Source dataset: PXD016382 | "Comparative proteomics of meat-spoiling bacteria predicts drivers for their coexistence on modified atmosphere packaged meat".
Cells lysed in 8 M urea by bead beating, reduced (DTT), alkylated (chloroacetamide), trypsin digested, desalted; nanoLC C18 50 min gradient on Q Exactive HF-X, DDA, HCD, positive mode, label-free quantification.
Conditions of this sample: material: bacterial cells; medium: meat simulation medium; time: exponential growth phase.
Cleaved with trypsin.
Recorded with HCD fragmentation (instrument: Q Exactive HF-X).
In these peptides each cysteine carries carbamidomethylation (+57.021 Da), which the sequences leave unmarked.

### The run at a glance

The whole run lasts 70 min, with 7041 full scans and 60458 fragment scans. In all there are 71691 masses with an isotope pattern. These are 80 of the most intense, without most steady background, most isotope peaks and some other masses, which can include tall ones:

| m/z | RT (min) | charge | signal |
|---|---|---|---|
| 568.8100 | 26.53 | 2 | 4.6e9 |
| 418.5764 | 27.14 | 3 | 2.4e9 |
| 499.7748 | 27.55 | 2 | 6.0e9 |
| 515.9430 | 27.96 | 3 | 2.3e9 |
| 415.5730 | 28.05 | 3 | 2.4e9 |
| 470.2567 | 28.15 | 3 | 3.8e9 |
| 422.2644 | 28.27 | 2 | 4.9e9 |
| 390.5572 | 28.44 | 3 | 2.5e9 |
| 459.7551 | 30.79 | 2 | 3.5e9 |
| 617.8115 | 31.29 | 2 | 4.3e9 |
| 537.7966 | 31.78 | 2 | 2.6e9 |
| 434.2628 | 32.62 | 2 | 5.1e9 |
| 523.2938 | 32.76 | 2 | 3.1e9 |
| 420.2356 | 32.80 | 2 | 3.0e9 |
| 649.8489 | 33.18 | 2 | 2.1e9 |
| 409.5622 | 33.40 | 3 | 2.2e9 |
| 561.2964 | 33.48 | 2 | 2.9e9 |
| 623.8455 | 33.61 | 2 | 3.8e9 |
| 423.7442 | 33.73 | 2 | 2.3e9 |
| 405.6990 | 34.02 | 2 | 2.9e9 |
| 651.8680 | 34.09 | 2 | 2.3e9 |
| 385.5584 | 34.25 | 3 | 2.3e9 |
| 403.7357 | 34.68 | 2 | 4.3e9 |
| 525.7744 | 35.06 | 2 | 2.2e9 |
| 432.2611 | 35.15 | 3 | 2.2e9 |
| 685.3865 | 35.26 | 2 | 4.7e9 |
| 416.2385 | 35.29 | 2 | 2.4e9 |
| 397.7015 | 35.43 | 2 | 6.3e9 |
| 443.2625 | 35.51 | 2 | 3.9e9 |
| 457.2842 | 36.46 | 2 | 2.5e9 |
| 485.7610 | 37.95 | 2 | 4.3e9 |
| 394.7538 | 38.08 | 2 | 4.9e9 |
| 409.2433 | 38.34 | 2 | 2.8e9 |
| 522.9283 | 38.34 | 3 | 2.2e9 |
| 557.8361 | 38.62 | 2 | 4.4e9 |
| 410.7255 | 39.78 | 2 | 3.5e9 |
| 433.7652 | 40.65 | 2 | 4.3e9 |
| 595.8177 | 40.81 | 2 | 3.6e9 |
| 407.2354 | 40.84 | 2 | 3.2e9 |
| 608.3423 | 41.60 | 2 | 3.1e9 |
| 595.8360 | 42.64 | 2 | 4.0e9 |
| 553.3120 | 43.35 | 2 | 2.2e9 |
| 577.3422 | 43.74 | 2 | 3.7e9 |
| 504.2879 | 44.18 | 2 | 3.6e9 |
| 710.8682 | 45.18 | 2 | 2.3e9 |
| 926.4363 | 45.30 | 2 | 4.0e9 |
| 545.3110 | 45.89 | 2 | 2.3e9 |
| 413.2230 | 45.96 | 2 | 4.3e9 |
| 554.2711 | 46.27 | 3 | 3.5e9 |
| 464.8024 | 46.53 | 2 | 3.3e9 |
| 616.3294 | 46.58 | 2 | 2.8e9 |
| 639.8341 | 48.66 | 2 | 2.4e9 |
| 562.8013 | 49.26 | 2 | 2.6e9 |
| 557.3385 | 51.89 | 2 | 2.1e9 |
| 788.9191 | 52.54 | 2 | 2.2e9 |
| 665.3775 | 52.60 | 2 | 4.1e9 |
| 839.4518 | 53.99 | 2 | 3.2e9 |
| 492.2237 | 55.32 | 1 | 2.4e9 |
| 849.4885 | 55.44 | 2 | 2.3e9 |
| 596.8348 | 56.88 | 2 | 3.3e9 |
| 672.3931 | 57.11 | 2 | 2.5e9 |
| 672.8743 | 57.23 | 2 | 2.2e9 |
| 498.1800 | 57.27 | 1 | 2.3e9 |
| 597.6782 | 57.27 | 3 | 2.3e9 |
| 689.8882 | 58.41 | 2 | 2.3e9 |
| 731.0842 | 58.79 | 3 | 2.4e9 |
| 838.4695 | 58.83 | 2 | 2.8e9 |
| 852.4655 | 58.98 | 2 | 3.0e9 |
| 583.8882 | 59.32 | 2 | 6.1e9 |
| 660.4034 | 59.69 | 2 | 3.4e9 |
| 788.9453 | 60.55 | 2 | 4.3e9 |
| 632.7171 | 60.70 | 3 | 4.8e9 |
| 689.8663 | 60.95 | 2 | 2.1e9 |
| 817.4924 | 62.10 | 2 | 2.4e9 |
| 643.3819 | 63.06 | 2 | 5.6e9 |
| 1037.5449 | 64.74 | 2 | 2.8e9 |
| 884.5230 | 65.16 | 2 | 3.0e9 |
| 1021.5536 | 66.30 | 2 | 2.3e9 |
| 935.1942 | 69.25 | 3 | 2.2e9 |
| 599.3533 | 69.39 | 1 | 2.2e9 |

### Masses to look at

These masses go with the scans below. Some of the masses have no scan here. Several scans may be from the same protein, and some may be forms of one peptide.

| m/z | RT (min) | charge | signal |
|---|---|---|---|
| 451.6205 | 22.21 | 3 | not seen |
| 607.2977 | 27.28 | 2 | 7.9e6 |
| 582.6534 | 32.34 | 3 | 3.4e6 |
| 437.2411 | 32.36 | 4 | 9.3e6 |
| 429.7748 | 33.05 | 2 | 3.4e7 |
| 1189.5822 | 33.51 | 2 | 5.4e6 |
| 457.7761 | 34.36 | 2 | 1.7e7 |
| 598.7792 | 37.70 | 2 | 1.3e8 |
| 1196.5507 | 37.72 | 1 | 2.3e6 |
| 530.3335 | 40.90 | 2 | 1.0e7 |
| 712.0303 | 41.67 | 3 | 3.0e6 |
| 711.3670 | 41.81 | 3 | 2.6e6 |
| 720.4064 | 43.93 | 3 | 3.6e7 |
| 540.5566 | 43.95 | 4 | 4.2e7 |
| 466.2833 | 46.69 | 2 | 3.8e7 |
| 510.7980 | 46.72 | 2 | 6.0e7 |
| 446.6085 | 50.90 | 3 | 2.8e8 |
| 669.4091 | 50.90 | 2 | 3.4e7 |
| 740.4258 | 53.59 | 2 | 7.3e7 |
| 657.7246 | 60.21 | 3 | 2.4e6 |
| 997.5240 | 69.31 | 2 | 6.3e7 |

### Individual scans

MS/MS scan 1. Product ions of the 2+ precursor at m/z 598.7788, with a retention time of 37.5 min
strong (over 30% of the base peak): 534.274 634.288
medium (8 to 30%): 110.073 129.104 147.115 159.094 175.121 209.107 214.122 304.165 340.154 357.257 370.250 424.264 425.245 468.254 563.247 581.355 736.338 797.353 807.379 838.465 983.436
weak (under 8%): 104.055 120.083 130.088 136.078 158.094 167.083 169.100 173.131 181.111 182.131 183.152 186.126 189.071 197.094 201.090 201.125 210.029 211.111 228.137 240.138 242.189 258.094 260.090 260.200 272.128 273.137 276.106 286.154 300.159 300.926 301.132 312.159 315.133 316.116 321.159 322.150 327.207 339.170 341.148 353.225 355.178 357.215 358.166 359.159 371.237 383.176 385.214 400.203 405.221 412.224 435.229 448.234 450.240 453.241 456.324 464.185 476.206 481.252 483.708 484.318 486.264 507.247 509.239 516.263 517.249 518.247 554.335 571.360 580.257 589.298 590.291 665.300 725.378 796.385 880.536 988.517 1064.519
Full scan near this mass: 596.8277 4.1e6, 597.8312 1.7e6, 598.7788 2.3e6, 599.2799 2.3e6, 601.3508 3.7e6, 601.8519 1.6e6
Match: VNWYASGDER (confidence 99%)
What each peak is:
- 175.121: y1
- 304.165: y2
- 563.247: y5
- 634.288: y6
- 797.353: y7
- 983.436: y8
- 214.122: b2
- 400.203: b3
- 158.094: y1-NH3
- 286.154: y2-H2O
- 483.708: y8-NH3++
- 197.094: b2-NH3
- 383.176: b3-NH3
- 186.126: a2
- 260.090: int SGD
- 136.078: imm Y
- 159.094: imm W

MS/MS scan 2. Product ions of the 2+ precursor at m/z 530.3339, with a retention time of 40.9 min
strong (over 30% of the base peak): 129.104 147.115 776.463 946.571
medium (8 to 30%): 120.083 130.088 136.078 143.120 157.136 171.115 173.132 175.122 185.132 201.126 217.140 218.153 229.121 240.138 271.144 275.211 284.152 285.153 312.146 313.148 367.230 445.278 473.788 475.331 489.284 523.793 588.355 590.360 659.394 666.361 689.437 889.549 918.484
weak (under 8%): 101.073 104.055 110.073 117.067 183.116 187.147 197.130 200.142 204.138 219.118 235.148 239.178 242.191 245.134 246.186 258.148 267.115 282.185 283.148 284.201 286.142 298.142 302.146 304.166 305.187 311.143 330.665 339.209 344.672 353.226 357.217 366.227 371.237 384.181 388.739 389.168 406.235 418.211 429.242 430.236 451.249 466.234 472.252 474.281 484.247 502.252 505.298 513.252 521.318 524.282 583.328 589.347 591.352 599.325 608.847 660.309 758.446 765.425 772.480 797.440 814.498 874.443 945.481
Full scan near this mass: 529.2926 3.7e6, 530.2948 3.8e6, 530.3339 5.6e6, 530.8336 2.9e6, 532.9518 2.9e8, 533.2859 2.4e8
Match: LGISVDSLKK (confidence 99%)
What each peak is:
- 147.115: y1
- 275.211: y2
- 475.331: y4
- 590.360: y5
- 776.463: y7
- 388.739: y7++
- 889.549: y8
- 445.278: y8++
- 946.571: y9
- 473.788: y9++
- 171.115: b2
- 284.201: b3
- 371.237: b4
- 129.104: y1-H2O
- 130.088: y1-NH3
- 758.446: y7-H2O
- 353.226: b4-H2O
- 143.120: a2
- 357.217: int GISV
Another precursor seems to contribute: GSLDGIKPNMAVTTGK/3 at m/z 530.29, with y2 204.138, b3 258.148, y3 305.187, y4 406.235, y9 918.484

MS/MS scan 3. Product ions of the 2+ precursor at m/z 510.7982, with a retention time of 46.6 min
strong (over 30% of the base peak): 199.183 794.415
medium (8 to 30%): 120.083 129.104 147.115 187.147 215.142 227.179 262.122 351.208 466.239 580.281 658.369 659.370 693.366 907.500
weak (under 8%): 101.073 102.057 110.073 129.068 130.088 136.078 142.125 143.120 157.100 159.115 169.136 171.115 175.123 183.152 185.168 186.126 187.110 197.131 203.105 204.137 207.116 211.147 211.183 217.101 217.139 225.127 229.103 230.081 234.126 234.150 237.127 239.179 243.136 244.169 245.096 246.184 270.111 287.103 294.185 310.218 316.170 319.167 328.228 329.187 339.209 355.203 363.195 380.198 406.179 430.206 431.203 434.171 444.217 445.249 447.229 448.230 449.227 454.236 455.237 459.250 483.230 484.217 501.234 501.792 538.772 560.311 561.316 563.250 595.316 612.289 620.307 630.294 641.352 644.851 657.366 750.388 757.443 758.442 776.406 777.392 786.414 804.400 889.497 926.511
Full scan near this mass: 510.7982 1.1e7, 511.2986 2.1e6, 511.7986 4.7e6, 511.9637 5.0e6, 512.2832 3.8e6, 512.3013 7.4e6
Match: LITINDGFK (confidence 99%)
What each peak is:
- 147.115: y1
- 294.185: y2
- 351.208: y3
- 466.239: y4
- 580.281: y5
- 693.366: y6
- 794.415: y7
- 907.500: y8
- 227.179: b2
- 328.228: b3
- 129.104: y1-H2O
- 130.088: y1-NH3
- 448.230: y4-H2O
- 563.250: y5-NH3
- 776.406: y7-H2O
- 777.392: y7-NH3
- 889.497: y8-H2O
- 445.249: y8-H2O++
- 310.218: b3-H2O
- 199.183: a2
- 501.792: precursor-H2O++
- 187.147: int IT-CO
- 197.131: int IT-H2O
- 215.142: int IT
- 230.081: int ND
- 287.103: int NDG
- 329.187: int TIN
- 434.171: int NDGF
- 444.217: int TIND
- 120.083: imm F

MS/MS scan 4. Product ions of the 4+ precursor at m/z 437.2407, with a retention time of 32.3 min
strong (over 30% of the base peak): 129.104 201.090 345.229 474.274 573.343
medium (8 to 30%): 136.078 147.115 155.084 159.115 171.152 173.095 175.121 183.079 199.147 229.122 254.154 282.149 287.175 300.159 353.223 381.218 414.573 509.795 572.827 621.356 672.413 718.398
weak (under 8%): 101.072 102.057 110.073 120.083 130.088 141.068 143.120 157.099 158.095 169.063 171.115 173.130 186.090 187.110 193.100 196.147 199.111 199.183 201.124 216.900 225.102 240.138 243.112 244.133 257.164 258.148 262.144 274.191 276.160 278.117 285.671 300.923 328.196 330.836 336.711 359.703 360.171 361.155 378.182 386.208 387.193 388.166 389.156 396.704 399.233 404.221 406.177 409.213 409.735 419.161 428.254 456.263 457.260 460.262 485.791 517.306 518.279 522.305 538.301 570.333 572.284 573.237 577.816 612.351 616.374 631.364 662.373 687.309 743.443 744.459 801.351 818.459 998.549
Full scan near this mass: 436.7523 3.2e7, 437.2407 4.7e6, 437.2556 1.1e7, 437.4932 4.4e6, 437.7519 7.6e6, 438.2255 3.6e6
Match: QGGYVPTIRPGKDTEK (confidence 90%)
What each peak is:
- 147.115: y1
- 276.160: y2
- 522.305: y9++
- 572.827: y10++
- 621.356: y11++
- 414.573: y11+++
- 186.090: b2
- 243.112: b3
- 406.177: b4
- 129.104: y1-H2O
- 130.088: y1-NH3
- 258.148: y2-H2O
- 612.351: y11-H2O++
- 662.373: y12-NH3++
- 169.063: b2-NH3
- 225.102: b3-H2O
- 388.166: b4-H2O
- 389.156: b4-NH3
- 101.072: a1
- 158.095: a2
- 378.182: a4
- 102.057: imm E
- 136.078: imm Y
Another precursor seems to contribute: EAVVEAVR/2 at m/z 436.75, with y1 175.121, b2 201.090, y2 274.191, b3 300.159, y3 345.229, b4 399.233, y4 474.274, y5 573.343, y6 672.413

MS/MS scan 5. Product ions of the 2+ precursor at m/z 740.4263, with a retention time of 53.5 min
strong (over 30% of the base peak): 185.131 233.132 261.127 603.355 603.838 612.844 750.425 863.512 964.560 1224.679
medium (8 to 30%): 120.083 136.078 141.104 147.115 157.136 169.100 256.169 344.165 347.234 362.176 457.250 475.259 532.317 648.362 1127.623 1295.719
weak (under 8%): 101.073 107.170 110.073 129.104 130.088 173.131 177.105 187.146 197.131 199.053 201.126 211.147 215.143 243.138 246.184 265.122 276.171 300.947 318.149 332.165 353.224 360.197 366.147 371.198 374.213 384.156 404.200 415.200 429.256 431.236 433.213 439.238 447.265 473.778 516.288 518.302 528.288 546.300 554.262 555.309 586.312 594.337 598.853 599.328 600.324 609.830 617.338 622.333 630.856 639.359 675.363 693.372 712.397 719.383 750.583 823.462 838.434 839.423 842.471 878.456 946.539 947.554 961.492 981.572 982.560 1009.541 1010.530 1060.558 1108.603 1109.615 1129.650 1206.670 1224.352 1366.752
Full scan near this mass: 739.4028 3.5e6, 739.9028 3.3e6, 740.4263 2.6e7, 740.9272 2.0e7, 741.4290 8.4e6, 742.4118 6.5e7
Match: IAAPYTIFAGQTVK (confidence 99%)
What each peak is:
- 147.115: y1
- 246.184: y2
- 347.234: y3
- 532.317: y5
- 603.355: y6
- 750.425: y7
- 863.512: y8
- 964.560: y9
- 1127.623: y10
- 1224.679: y11
- 612.844: y11++
- 1295.719: y12
- 648.362: y12++
- 1366.752: y13
- 185.131: b2
- 256.169: b3
- 353.224: b4
- 516.288: b5
- 617.338: b6
- 129.104: y1-H2O
- 130.088: y1-NH3
- 473.778: y9-H2O++
- 1109.615: y10-H2O
- 555.309: y10-H2O++
- 1206.670: y11-H2O
- 603.838: y11-H2O++
- 639.359: y12-H2O++
- 675.363: y13-NH3++
- 599.328: b6-H2O
- 157.136: a2
- 141.104: int AP-CO
- 169.100: int AP
- 173.131: int TV-CO
- 187.146: int TI-CO
- 197.131: int TI-H2O
- 201.126: int TV
- 215.143: int TI
- 233.132: int PY-CO
- 261.127: int PY
- 265.122: int YT
- 332.165: int APY
- 344.165: int PYT-H2O
- 362.176: int PYT
- 404.200: int FAGQ
- 433.213: int APYT
- 475.259: int PYTI
- 622.333: int PYTIF
- 693.372: int PYTIFA
- 101.073: imm Q
- 120.083: imm F
- 136.078: imm Y

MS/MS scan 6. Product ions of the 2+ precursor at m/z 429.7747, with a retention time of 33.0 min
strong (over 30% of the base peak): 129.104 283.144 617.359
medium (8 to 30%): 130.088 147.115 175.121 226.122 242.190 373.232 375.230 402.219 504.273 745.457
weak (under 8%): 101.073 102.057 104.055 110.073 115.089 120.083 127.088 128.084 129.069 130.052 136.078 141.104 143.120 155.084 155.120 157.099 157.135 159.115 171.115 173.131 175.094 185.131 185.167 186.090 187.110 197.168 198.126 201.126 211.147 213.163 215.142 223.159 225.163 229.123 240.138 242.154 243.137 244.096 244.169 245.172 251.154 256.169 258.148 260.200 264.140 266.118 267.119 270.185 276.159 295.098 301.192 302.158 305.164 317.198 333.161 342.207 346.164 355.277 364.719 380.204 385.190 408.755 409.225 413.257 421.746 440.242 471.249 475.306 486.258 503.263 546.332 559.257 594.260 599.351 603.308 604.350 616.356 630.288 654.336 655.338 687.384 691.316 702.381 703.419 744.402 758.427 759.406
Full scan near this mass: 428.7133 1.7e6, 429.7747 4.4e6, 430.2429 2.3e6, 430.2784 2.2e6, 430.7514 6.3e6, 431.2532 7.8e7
Match: LKIEVEK (confidence 99%)
What each peak is:
- 147.115: y1
- 276.159: y2
- 375.230: y3
- 504.273: y4
- 617.359: y5
- 745.457: y6
- 373.232: y6++
- 242.190: b2
- 355.277: b3
- 129.104: y1-H2O
- 130.088: y1-NH3
- 258.148: y2-H2O
- 486.258: y4-H2O
- 599.351: y5-H2O
- 364.719: y6-NH3++
- 225.163: b2-NH3
- 342.207: int IEV
- 471.249: int IEVE
- 102.057: imm E

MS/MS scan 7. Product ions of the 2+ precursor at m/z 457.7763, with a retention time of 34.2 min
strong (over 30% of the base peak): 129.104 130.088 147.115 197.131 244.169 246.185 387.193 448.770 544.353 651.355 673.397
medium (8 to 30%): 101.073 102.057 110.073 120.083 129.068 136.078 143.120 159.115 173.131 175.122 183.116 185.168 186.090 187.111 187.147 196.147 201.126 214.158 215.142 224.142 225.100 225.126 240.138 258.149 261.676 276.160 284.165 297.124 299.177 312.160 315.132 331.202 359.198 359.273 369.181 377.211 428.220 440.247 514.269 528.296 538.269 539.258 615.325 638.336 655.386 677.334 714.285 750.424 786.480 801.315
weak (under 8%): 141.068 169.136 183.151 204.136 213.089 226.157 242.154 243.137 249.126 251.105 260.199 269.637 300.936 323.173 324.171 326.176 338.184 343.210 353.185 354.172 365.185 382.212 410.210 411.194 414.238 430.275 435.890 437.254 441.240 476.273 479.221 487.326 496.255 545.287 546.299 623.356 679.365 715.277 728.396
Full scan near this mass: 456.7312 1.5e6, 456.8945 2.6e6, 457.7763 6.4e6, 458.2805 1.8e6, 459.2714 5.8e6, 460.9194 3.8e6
Match: QLEGQLVK (confidence 99%)
What each peak is:
- 147.115: y1
- 246.185: y2
- 359.273: y3
- 487.326: y4
- 244.169: y4++
- 544.353: y5
- 673.397: y6
- 786.480: y7
- 242.154: b2
- 428.220: b4
- 129.104: y1-H2O
- 130.088: y1-NH3
- 655.386: y6-H2O
- 224.142: b2-H2O
- 225.126: b2-NH3
- 353.185: b3-H2O
- 354.172: b3-NH3
- 410.210: b4-H2O
- 411.194: b4-NH3
- 538.269: b5-H2O
- 539.258: b5-NH3
- 651.355: b6-H2O
- 750.424: b7-H2O
- 101.073: a1
- 214.158: a2
- 448.770: precursor-H2O++
- 297.124: int EGQ-H2O
- 299.177: int GQL
- 315.132: int EGQ
- 102.057: imm E

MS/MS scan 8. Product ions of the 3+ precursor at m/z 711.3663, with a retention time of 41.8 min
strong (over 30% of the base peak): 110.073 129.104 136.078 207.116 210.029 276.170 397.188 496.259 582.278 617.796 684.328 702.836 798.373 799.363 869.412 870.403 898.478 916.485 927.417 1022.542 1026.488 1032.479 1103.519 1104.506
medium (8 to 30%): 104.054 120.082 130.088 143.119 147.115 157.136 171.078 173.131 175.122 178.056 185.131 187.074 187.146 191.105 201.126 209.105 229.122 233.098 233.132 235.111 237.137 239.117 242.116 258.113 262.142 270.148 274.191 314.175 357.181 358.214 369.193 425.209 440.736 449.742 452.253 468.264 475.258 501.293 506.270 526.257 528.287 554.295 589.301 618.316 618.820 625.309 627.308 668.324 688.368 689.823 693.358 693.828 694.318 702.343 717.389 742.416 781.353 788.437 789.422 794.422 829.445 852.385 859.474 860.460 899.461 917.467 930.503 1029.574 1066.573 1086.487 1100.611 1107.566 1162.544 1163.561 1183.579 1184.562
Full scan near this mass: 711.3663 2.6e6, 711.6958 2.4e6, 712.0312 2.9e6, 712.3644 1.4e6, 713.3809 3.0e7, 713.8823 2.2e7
Match: VKQGDTLSSIAYANGTTYDK (confidence 99%)
What each peak is:
- 147.115: y1
- 262.142: y2
- 425.209: y3
- 526.257: y4
- 627.308: y5
- 684.328: y6
- 798.373: y7
- 869.412: y8
- 1032.479: y9
- 1103.519: y10
- 528.287: b5
- 742.416: b7
- 829.445: b8
- 916.485: b9
- 1029.574: b10
- 1100.611: b11
- 129.104: y1-H2O
- 130.088: y1-NH3
- 781.353: y7-NH3
- 852.385: y8-NH3
- 1086.487: y10-NH3
- 898.478: b9-H2O
- 899.461: b9-NH3
- 449.742: b9-H2O++
- 136.078: imm Y

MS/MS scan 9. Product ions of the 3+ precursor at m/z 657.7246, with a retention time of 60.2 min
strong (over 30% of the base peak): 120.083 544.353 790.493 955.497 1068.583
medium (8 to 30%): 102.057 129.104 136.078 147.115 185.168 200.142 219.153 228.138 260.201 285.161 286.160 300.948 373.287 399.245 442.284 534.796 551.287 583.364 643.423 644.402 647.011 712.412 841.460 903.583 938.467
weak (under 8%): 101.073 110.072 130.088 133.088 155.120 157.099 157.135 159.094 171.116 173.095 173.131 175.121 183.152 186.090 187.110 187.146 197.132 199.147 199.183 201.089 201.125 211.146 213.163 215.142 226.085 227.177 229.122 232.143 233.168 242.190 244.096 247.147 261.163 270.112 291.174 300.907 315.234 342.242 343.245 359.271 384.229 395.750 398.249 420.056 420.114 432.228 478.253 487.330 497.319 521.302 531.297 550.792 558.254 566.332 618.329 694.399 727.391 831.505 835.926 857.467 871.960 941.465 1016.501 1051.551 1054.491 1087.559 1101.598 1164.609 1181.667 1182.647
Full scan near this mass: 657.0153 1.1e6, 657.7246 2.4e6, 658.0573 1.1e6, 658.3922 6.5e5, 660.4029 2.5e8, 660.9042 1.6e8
Match: KINNIEENLIFVGQVLK (confidence 99%)
What each peak is:
- 147.115: y1
- 260.201: y2
- 359.271: y3
- 487.330: y4
- 544.353: y5
- 643.423: y6
- 790.493: y7
- 395.750: y7++
- 903.583: y8
- 242.190: b2
- 583.364: b5
- 712.412: b6
- 841.460: b7
- 955.497: b8
- 478.253: b8++
- 1068.583: b9
- 534.796: b9++
- 1181.667: b10
- 129.104: y1-H2O
- 130.088: y1-NH3
- 342.242: y3-NH3
- 566.332: b5-NH3
- 694.399: b6-H2O
- 938.467: b8-NH3
- 1051.551: b9-NH3
- 157.099: int VG
- 185.168: int VL-CO
- 186.090: int GQ
- 199.183: int LI-CO
- 200.142: int IN-CO
- 213.163: int VL
- 219.153: int FV-CO
- 226.085: int EN-H2O
- 227.177: int LI
- 228.138: int IN
- 233.168: int IF-CO
- 244.096: int EN
- 247.147: int FV
- 261.163: int IF
- 285.161: int VGQ
- 384.229: int VGQV
- 432.228: int FVGQ
- 101.073: imm Q
- 102.057: imm E
- 120.083: imm F

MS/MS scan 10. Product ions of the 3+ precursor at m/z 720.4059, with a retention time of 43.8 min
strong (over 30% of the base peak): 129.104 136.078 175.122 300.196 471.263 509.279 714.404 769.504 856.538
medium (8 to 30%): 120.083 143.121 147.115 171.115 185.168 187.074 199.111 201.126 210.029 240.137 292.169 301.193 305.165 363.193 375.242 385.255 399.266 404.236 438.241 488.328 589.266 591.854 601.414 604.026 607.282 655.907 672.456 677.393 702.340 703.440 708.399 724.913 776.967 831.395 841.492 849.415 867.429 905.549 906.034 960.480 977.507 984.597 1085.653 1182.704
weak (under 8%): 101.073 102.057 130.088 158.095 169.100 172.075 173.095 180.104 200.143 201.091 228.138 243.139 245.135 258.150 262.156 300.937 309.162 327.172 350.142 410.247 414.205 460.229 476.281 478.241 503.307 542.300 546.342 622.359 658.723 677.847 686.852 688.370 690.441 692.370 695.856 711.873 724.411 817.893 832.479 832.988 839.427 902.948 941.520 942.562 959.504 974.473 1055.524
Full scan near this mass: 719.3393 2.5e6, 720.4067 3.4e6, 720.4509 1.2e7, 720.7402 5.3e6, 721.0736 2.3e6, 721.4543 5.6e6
Match: EGYKELEKPTQSPALILSR (confidence 99%)
What each peak is:
- 175.122: y1
- 262.156: y2
- 375.242: y3
- 488.328: y4
- 601.414: y5
- 672.456: y6
- 769.504: y7
- 385.255: y7++
- 856.538: y8
- 984.597: y9
- 1085.653: y10
- 1182.704: y11
- 591.854: y11++
- 655.907: y12++
- 776.967: y14++
- 841.492: y15++
- 905.549: y16++
- 604.026: y16+++
- 677.393: y18+++
- 187.074: b2
- 350.142: b3
- 478.241: b4
- 607.282: b5
- 849.415: b7
- 977.507: b8
- 695.856: b12++
- 158.095: y1-NH3
- 832.479: y15-H2O++
- 832.988: y15-NH3++
- 460.229: b4-H2O
- 589.266: b5-H2O
- 831.395: b7-H2O
- 959.504: b8-H2O
- 960.480: b8-NH3
- 686.852: b12-H2O++
- 102.057: a1
- 714.404: precursor-H2O+++
- 169.100: int PA
- 171.115: int PT-CO
- 199.111: int PT
- 201.126: int LS
- 240.137: int KE-H2O
- 243.139: int EL
- 258.150: int KE
- 292.169: int YK
- 309.162: int PTQ-H2O
- 327.172: int PTQ
- 414.205: int PTQS
- 101.073: imm Q
- 136.078: imm Y

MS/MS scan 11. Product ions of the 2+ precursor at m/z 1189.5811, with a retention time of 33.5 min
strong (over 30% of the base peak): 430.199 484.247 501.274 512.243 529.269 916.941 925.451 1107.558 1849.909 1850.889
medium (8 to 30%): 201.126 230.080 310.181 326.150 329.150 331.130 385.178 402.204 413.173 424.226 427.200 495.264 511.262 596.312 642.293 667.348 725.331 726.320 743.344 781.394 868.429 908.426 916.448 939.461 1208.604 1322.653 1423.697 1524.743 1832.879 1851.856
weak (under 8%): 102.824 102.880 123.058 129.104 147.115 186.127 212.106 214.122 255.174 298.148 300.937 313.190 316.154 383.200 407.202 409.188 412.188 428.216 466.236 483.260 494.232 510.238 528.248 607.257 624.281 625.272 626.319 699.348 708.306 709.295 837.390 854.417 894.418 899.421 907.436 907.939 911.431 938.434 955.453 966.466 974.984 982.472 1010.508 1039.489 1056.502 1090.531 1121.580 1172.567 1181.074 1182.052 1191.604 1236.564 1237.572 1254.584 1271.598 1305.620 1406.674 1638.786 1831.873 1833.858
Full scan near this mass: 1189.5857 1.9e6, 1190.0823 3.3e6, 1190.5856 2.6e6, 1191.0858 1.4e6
Match: VTDNVPNNTTNTPAASNATANYK (confidence 99%)
What each peak is:
- 147.115: y1
- 310.181: y2
- 424.226: y3
- 495.264: y4
- 596.312: y5
- 667.348: y6
- 781.394: y7
- 868.429: y8
- 939.461: y9
- 1010.508: y10
- 1107.558: y11
- 1208.604: y12
- 1322.653: y13
- 1423.697: y14
- 1524.743: y15
- 1638.786: y16
- 1849.909: y18
- 925.451: y18++
- 974.984: y19++
- 201.126: b2
- 316.154: b3
- 430.199: b4
- 529.269: b5
- 626.319: b6
- 854.417: b8
- 955.453: b9
- 1056.502: b10
- 1271.598: b12
- 129.104: y1-H2O
- 407.202: y3-NH3
- 1090.531: y11-NH3
- 1305.620: y13-NH3
- 1406.674: y14-NH3
- 1831.873: y18-H2O
- 1832.879: y18-NH3
- 916.448: y18-H2O++
- 916.941: y18-NH3++
- 966.466: y19-NH3++
- 298.148: b3-H2O
- 412.188: b4-H2O
- 413.173: b4-NH3
- 511.262: b5-H2O
- 512.243: b5-NH3
- 837.390: b8-NH3
- 938.434: b9-NH3
- 1039.489: b10-NH3
- 1254.584: b12-NH3
- 402.204: a4
- 501.274: a5
- 1181.074: precursor-NH3++
- 186.127: int NV-CO
- 212.106: int PN
- 214.122: int NV
- 230.080: int DN
- 326.150: int PNN
- 329.150: int DNV
- 331.130: int TDN
- 427.200: int PNNT
- 528.248: int PNNTT
- 642.293: int PNNTTN

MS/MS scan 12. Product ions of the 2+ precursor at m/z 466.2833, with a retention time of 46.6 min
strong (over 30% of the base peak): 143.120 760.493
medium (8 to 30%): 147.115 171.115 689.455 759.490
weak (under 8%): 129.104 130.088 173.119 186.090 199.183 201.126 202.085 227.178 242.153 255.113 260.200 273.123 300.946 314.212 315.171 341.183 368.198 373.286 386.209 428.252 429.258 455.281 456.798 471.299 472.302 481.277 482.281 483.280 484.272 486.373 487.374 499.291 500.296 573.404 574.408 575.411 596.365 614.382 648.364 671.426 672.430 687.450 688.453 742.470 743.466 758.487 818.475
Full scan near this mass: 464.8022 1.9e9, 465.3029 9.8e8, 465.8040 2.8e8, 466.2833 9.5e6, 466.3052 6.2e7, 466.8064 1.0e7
Relative to scan 2, the neutral mass is about 128.10 Da lighter. Recurring here: scan 2's b2 and y1. Moved by the same mass: that scan's y7 to 648.364 (y6 here), y9 to 818.475 (y8 here).
Match: LGISVDSLK (confidence 99%)
What each peak is:
- 147.115: y1
- 260.200: y2
- 648.364: y6
- 818.475: y8
- 171.115: b2
- 129.104: y1-H2O
- 130.088: y1-NH3
- 143.120: a2
- 201.126: int IS

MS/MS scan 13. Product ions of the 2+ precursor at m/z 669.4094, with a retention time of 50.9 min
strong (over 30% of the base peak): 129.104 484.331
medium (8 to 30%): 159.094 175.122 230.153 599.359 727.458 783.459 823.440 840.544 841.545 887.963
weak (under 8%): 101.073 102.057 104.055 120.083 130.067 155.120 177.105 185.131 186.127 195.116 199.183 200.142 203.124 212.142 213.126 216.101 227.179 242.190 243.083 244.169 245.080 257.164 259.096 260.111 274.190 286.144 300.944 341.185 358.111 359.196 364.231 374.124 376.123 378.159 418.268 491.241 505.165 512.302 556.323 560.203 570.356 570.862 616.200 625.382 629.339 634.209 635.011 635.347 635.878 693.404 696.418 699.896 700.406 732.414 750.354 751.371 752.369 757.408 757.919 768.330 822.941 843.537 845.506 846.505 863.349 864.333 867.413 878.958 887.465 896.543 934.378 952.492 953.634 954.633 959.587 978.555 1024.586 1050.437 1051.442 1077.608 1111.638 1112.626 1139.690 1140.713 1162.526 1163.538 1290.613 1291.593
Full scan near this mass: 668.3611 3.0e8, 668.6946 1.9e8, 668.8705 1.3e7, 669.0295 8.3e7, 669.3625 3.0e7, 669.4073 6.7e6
Match: LLSQLSALSHIR (confidence 90%)
What each peak is:
- 175.122: y1
- 512.302: y4
- 625.382: y5
- 783.459: y7
- 896.543: y8
- 1111.638: y10
- 556.323: y10++
- 227.179: b2
- 199.183: a2
- 101.073: imm Q
Another precursor seems to contribute: TKEMDEEWLLKDPIVR/3 at m/z 668.02, with b2 230.153, y2 274.190, b3 359.196, y4 484.331, y5 599.359, y6 727.458, y7 840.544, y8 953.634, b9 1162.526

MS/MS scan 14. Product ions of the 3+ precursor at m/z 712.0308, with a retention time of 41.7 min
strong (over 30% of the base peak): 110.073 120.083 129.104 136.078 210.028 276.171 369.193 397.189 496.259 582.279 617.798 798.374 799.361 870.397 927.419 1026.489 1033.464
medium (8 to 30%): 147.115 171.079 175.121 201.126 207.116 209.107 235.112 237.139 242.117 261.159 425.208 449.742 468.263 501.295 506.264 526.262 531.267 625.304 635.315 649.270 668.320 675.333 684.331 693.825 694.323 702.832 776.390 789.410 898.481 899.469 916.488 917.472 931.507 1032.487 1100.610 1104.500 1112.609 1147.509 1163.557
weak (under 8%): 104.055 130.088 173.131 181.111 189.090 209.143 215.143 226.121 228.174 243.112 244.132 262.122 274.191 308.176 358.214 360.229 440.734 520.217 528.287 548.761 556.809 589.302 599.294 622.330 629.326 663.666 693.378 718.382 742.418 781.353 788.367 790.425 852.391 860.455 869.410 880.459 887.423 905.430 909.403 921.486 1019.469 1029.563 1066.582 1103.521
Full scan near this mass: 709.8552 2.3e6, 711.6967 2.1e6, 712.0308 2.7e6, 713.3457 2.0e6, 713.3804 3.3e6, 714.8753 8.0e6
Match: VKQGDTLSSIAYAN(+0.98)GTTYDK picked at isotope +1 (confidence 90%)
What each peak is:
- 147.115: y1
- 425.208: y3
- 526.262: y4
- 684.331: y6
- 799.361: y7
- 870.397: y8
- 1033.464: y9
- 1104.500: y10
- 228.174: b2
- 528.287: b5
- 742.418: b7
- 916.488: b9
- 1029.563: b10
- 1100.610: b11
- 129.104: y1-H2O
- 130.088: y1-NH3
- 244.132: y2-H2O
- 781.353: y7-H2O
- 852.391: y16-NH3++
- 898.481: b9-H2O
- 899.469: b9-NH3
- 449.742: b9-H2O++
- 136.078: imm Y

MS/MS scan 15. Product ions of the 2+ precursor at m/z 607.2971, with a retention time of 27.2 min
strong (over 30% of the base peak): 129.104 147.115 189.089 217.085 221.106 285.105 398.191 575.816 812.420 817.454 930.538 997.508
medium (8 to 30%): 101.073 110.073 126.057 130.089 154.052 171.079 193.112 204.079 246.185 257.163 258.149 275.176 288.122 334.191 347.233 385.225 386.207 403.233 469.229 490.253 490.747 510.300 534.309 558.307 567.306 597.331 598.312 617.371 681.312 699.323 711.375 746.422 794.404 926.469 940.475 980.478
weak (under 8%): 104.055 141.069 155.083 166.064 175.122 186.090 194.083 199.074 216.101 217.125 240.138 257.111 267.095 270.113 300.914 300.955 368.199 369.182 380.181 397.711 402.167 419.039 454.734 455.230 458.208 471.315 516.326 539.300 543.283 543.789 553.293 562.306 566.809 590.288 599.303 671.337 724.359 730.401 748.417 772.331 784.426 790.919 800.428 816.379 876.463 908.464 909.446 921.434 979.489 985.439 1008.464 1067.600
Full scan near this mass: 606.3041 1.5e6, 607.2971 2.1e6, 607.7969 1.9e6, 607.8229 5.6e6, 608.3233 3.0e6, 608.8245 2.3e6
Match: SEANTNSYTVK (confidence 99%)
What each peak is:
- 147.115: y1
- 246.185: y2
- 347.233: y3
- 510.300: y4
- 597.331: y5
- 711.375: y6
- 812.420: y7
- 926.469: y8
- 997.508: y9
- 217.085: b2
- 288.122: b3
- 402.167: b4
- 129.104: y1-H2O
- 130.089: y1-NH3
- 397.711: y7-H2O++
- 908.464: y8-H2O
- 909.446: y8-NH3
- 454.734: y8-H2O++
- 455.230: y8-NH3++
- 979.489: y9-H2O
- 980.478: y9-NH3
- 490.253: y9-H2O++
- 490.747: y9-NH3++
- 199.074: b2-H2O
- 270.113: b3-H2O
- 189.089: a2

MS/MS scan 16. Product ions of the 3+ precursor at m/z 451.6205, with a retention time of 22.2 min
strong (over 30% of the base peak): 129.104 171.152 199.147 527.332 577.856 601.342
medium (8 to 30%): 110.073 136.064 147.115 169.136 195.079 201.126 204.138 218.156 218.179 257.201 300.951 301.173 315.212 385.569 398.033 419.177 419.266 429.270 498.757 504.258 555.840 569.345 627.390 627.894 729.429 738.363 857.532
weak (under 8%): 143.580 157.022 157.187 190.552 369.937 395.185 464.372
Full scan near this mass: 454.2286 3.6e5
Match: VVTPVKKPATNAK (confidence 99%)
What each peak is:
- 147.115: y1
- 218.156: y2
- 601.342: y6
- 301.173: y6++
- 729.429: y7
- 857.532: y8
- 429.270: y8++
- 527.332: y10++
- 577.856: y11++
- 627.390: y12++
- 199.147: b2
- 129.104: y1-H2O
- 201.126: y2-NH3
- 569.345: y11-NH3++
- 171.152: a2
- 257.201: int KK
- 627.894: y12++ M+1

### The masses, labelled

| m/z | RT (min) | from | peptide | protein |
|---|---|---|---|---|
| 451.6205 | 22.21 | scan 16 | VVTPVKKPATNAK | Peptidoglycan hydrolase (A0A2X0QIA0) |
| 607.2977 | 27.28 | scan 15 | SEANTNSYTVK | Peptidoglycan hydrolase (A0A2X0QIA0) |
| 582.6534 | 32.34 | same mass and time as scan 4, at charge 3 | QGGYVPTIRPGKDTEK | secY |
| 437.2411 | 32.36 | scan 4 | QGGYVPTIRPGKDTEK | secY |
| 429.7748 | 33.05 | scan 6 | LKIEVEK | Peptidoglycan hydrolase (A0A2X0QIA0) |
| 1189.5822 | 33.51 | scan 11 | VTDNVPNNTTNTPAASNATANYK | Peptidoglycan hydrolase (A0A2X0QIA0) |
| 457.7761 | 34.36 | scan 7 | QLEGQLVK | secY |
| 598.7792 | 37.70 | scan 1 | VNWYASGDER | Bacteriocin immunity protein (A0A2X0S7H9) |
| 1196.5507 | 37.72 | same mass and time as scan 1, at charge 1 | VNWYASGDER | Bacteriocin immunity protein (A0A2X0S7H9) |
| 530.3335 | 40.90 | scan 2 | LGISVDSLKK | Peptidoglycan hydrolase (A0A2X0QIA0) |
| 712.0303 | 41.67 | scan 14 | VKQGDTLSSIAYAN(+0.98)GTTYDK picked at isotope +1 | Peptidoglycan hydrolase (A0A2X0QIA0) |
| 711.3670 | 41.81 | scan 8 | VKQGDTLSSIAYANGTTYDK | Peptidoglycan hydrolase (A0A2X0QIA0) |
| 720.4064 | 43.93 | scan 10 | EGYKELEKPTQSPALILSR | Bacteriocin immunity protein (A0A2X0S7H9) |
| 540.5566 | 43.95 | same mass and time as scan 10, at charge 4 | EGYKELEKPTQSPALILSR | Bacteriocin immunity protein (A0A2X0S7H9) |
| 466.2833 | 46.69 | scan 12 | LGISVDSLK | Peptidoglycan hydrolase (A0A2X0QIA0) |
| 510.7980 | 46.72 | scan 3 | LITINDGFK | Peptidoglycan hydrolase (A0A2X0QIA0) |
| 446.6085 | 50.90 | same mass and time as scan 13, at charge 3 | LLSQLSALSHIR | Bacteriocin immunity protein (A0A2X0S7H9) |
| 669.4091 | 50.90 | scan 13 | LLSQLSALSHIR | Bacteriocin immunity protein (A0A2X0S7H9) |
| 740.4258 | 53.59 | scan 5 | IAAPYTIFAGQTVK | Peptidoglycan hydrolase (A0A2X0QIA0) |
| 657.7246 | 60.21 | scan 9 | KINNIEENLIFVGQVLK | Peptidoglycan hydrolase (A0A2X0QIA0) |
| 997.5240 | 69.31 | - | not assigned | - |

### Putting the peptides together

- Scans 1, 10 and 13: 3 peptides of Bacteriocin immunity protein (BTBSAS_260014, A0A2X0S7H9). These scans cover residues 2-11, 40-58 and 81-92 of its 95 residues.
- Scans 2, 3, 5, 6, 8, 9, 11, 12, 14, 15 and 16: 10 peptides of Peptidoglycan hydrolase (BTBSAS_20194, A0A2X0QIA0). These scans cover residues 27-37, 49-74, 202-210, 333-339, 350-392, 399-412 and 418-430 of its 475 residues.
- Scans 4 and 7: 2 peptides of Protein translocase subunit SecY (secY, A0A1D2JVC3). These scans cover residues 344-359 and 416-423 of its 431 residues.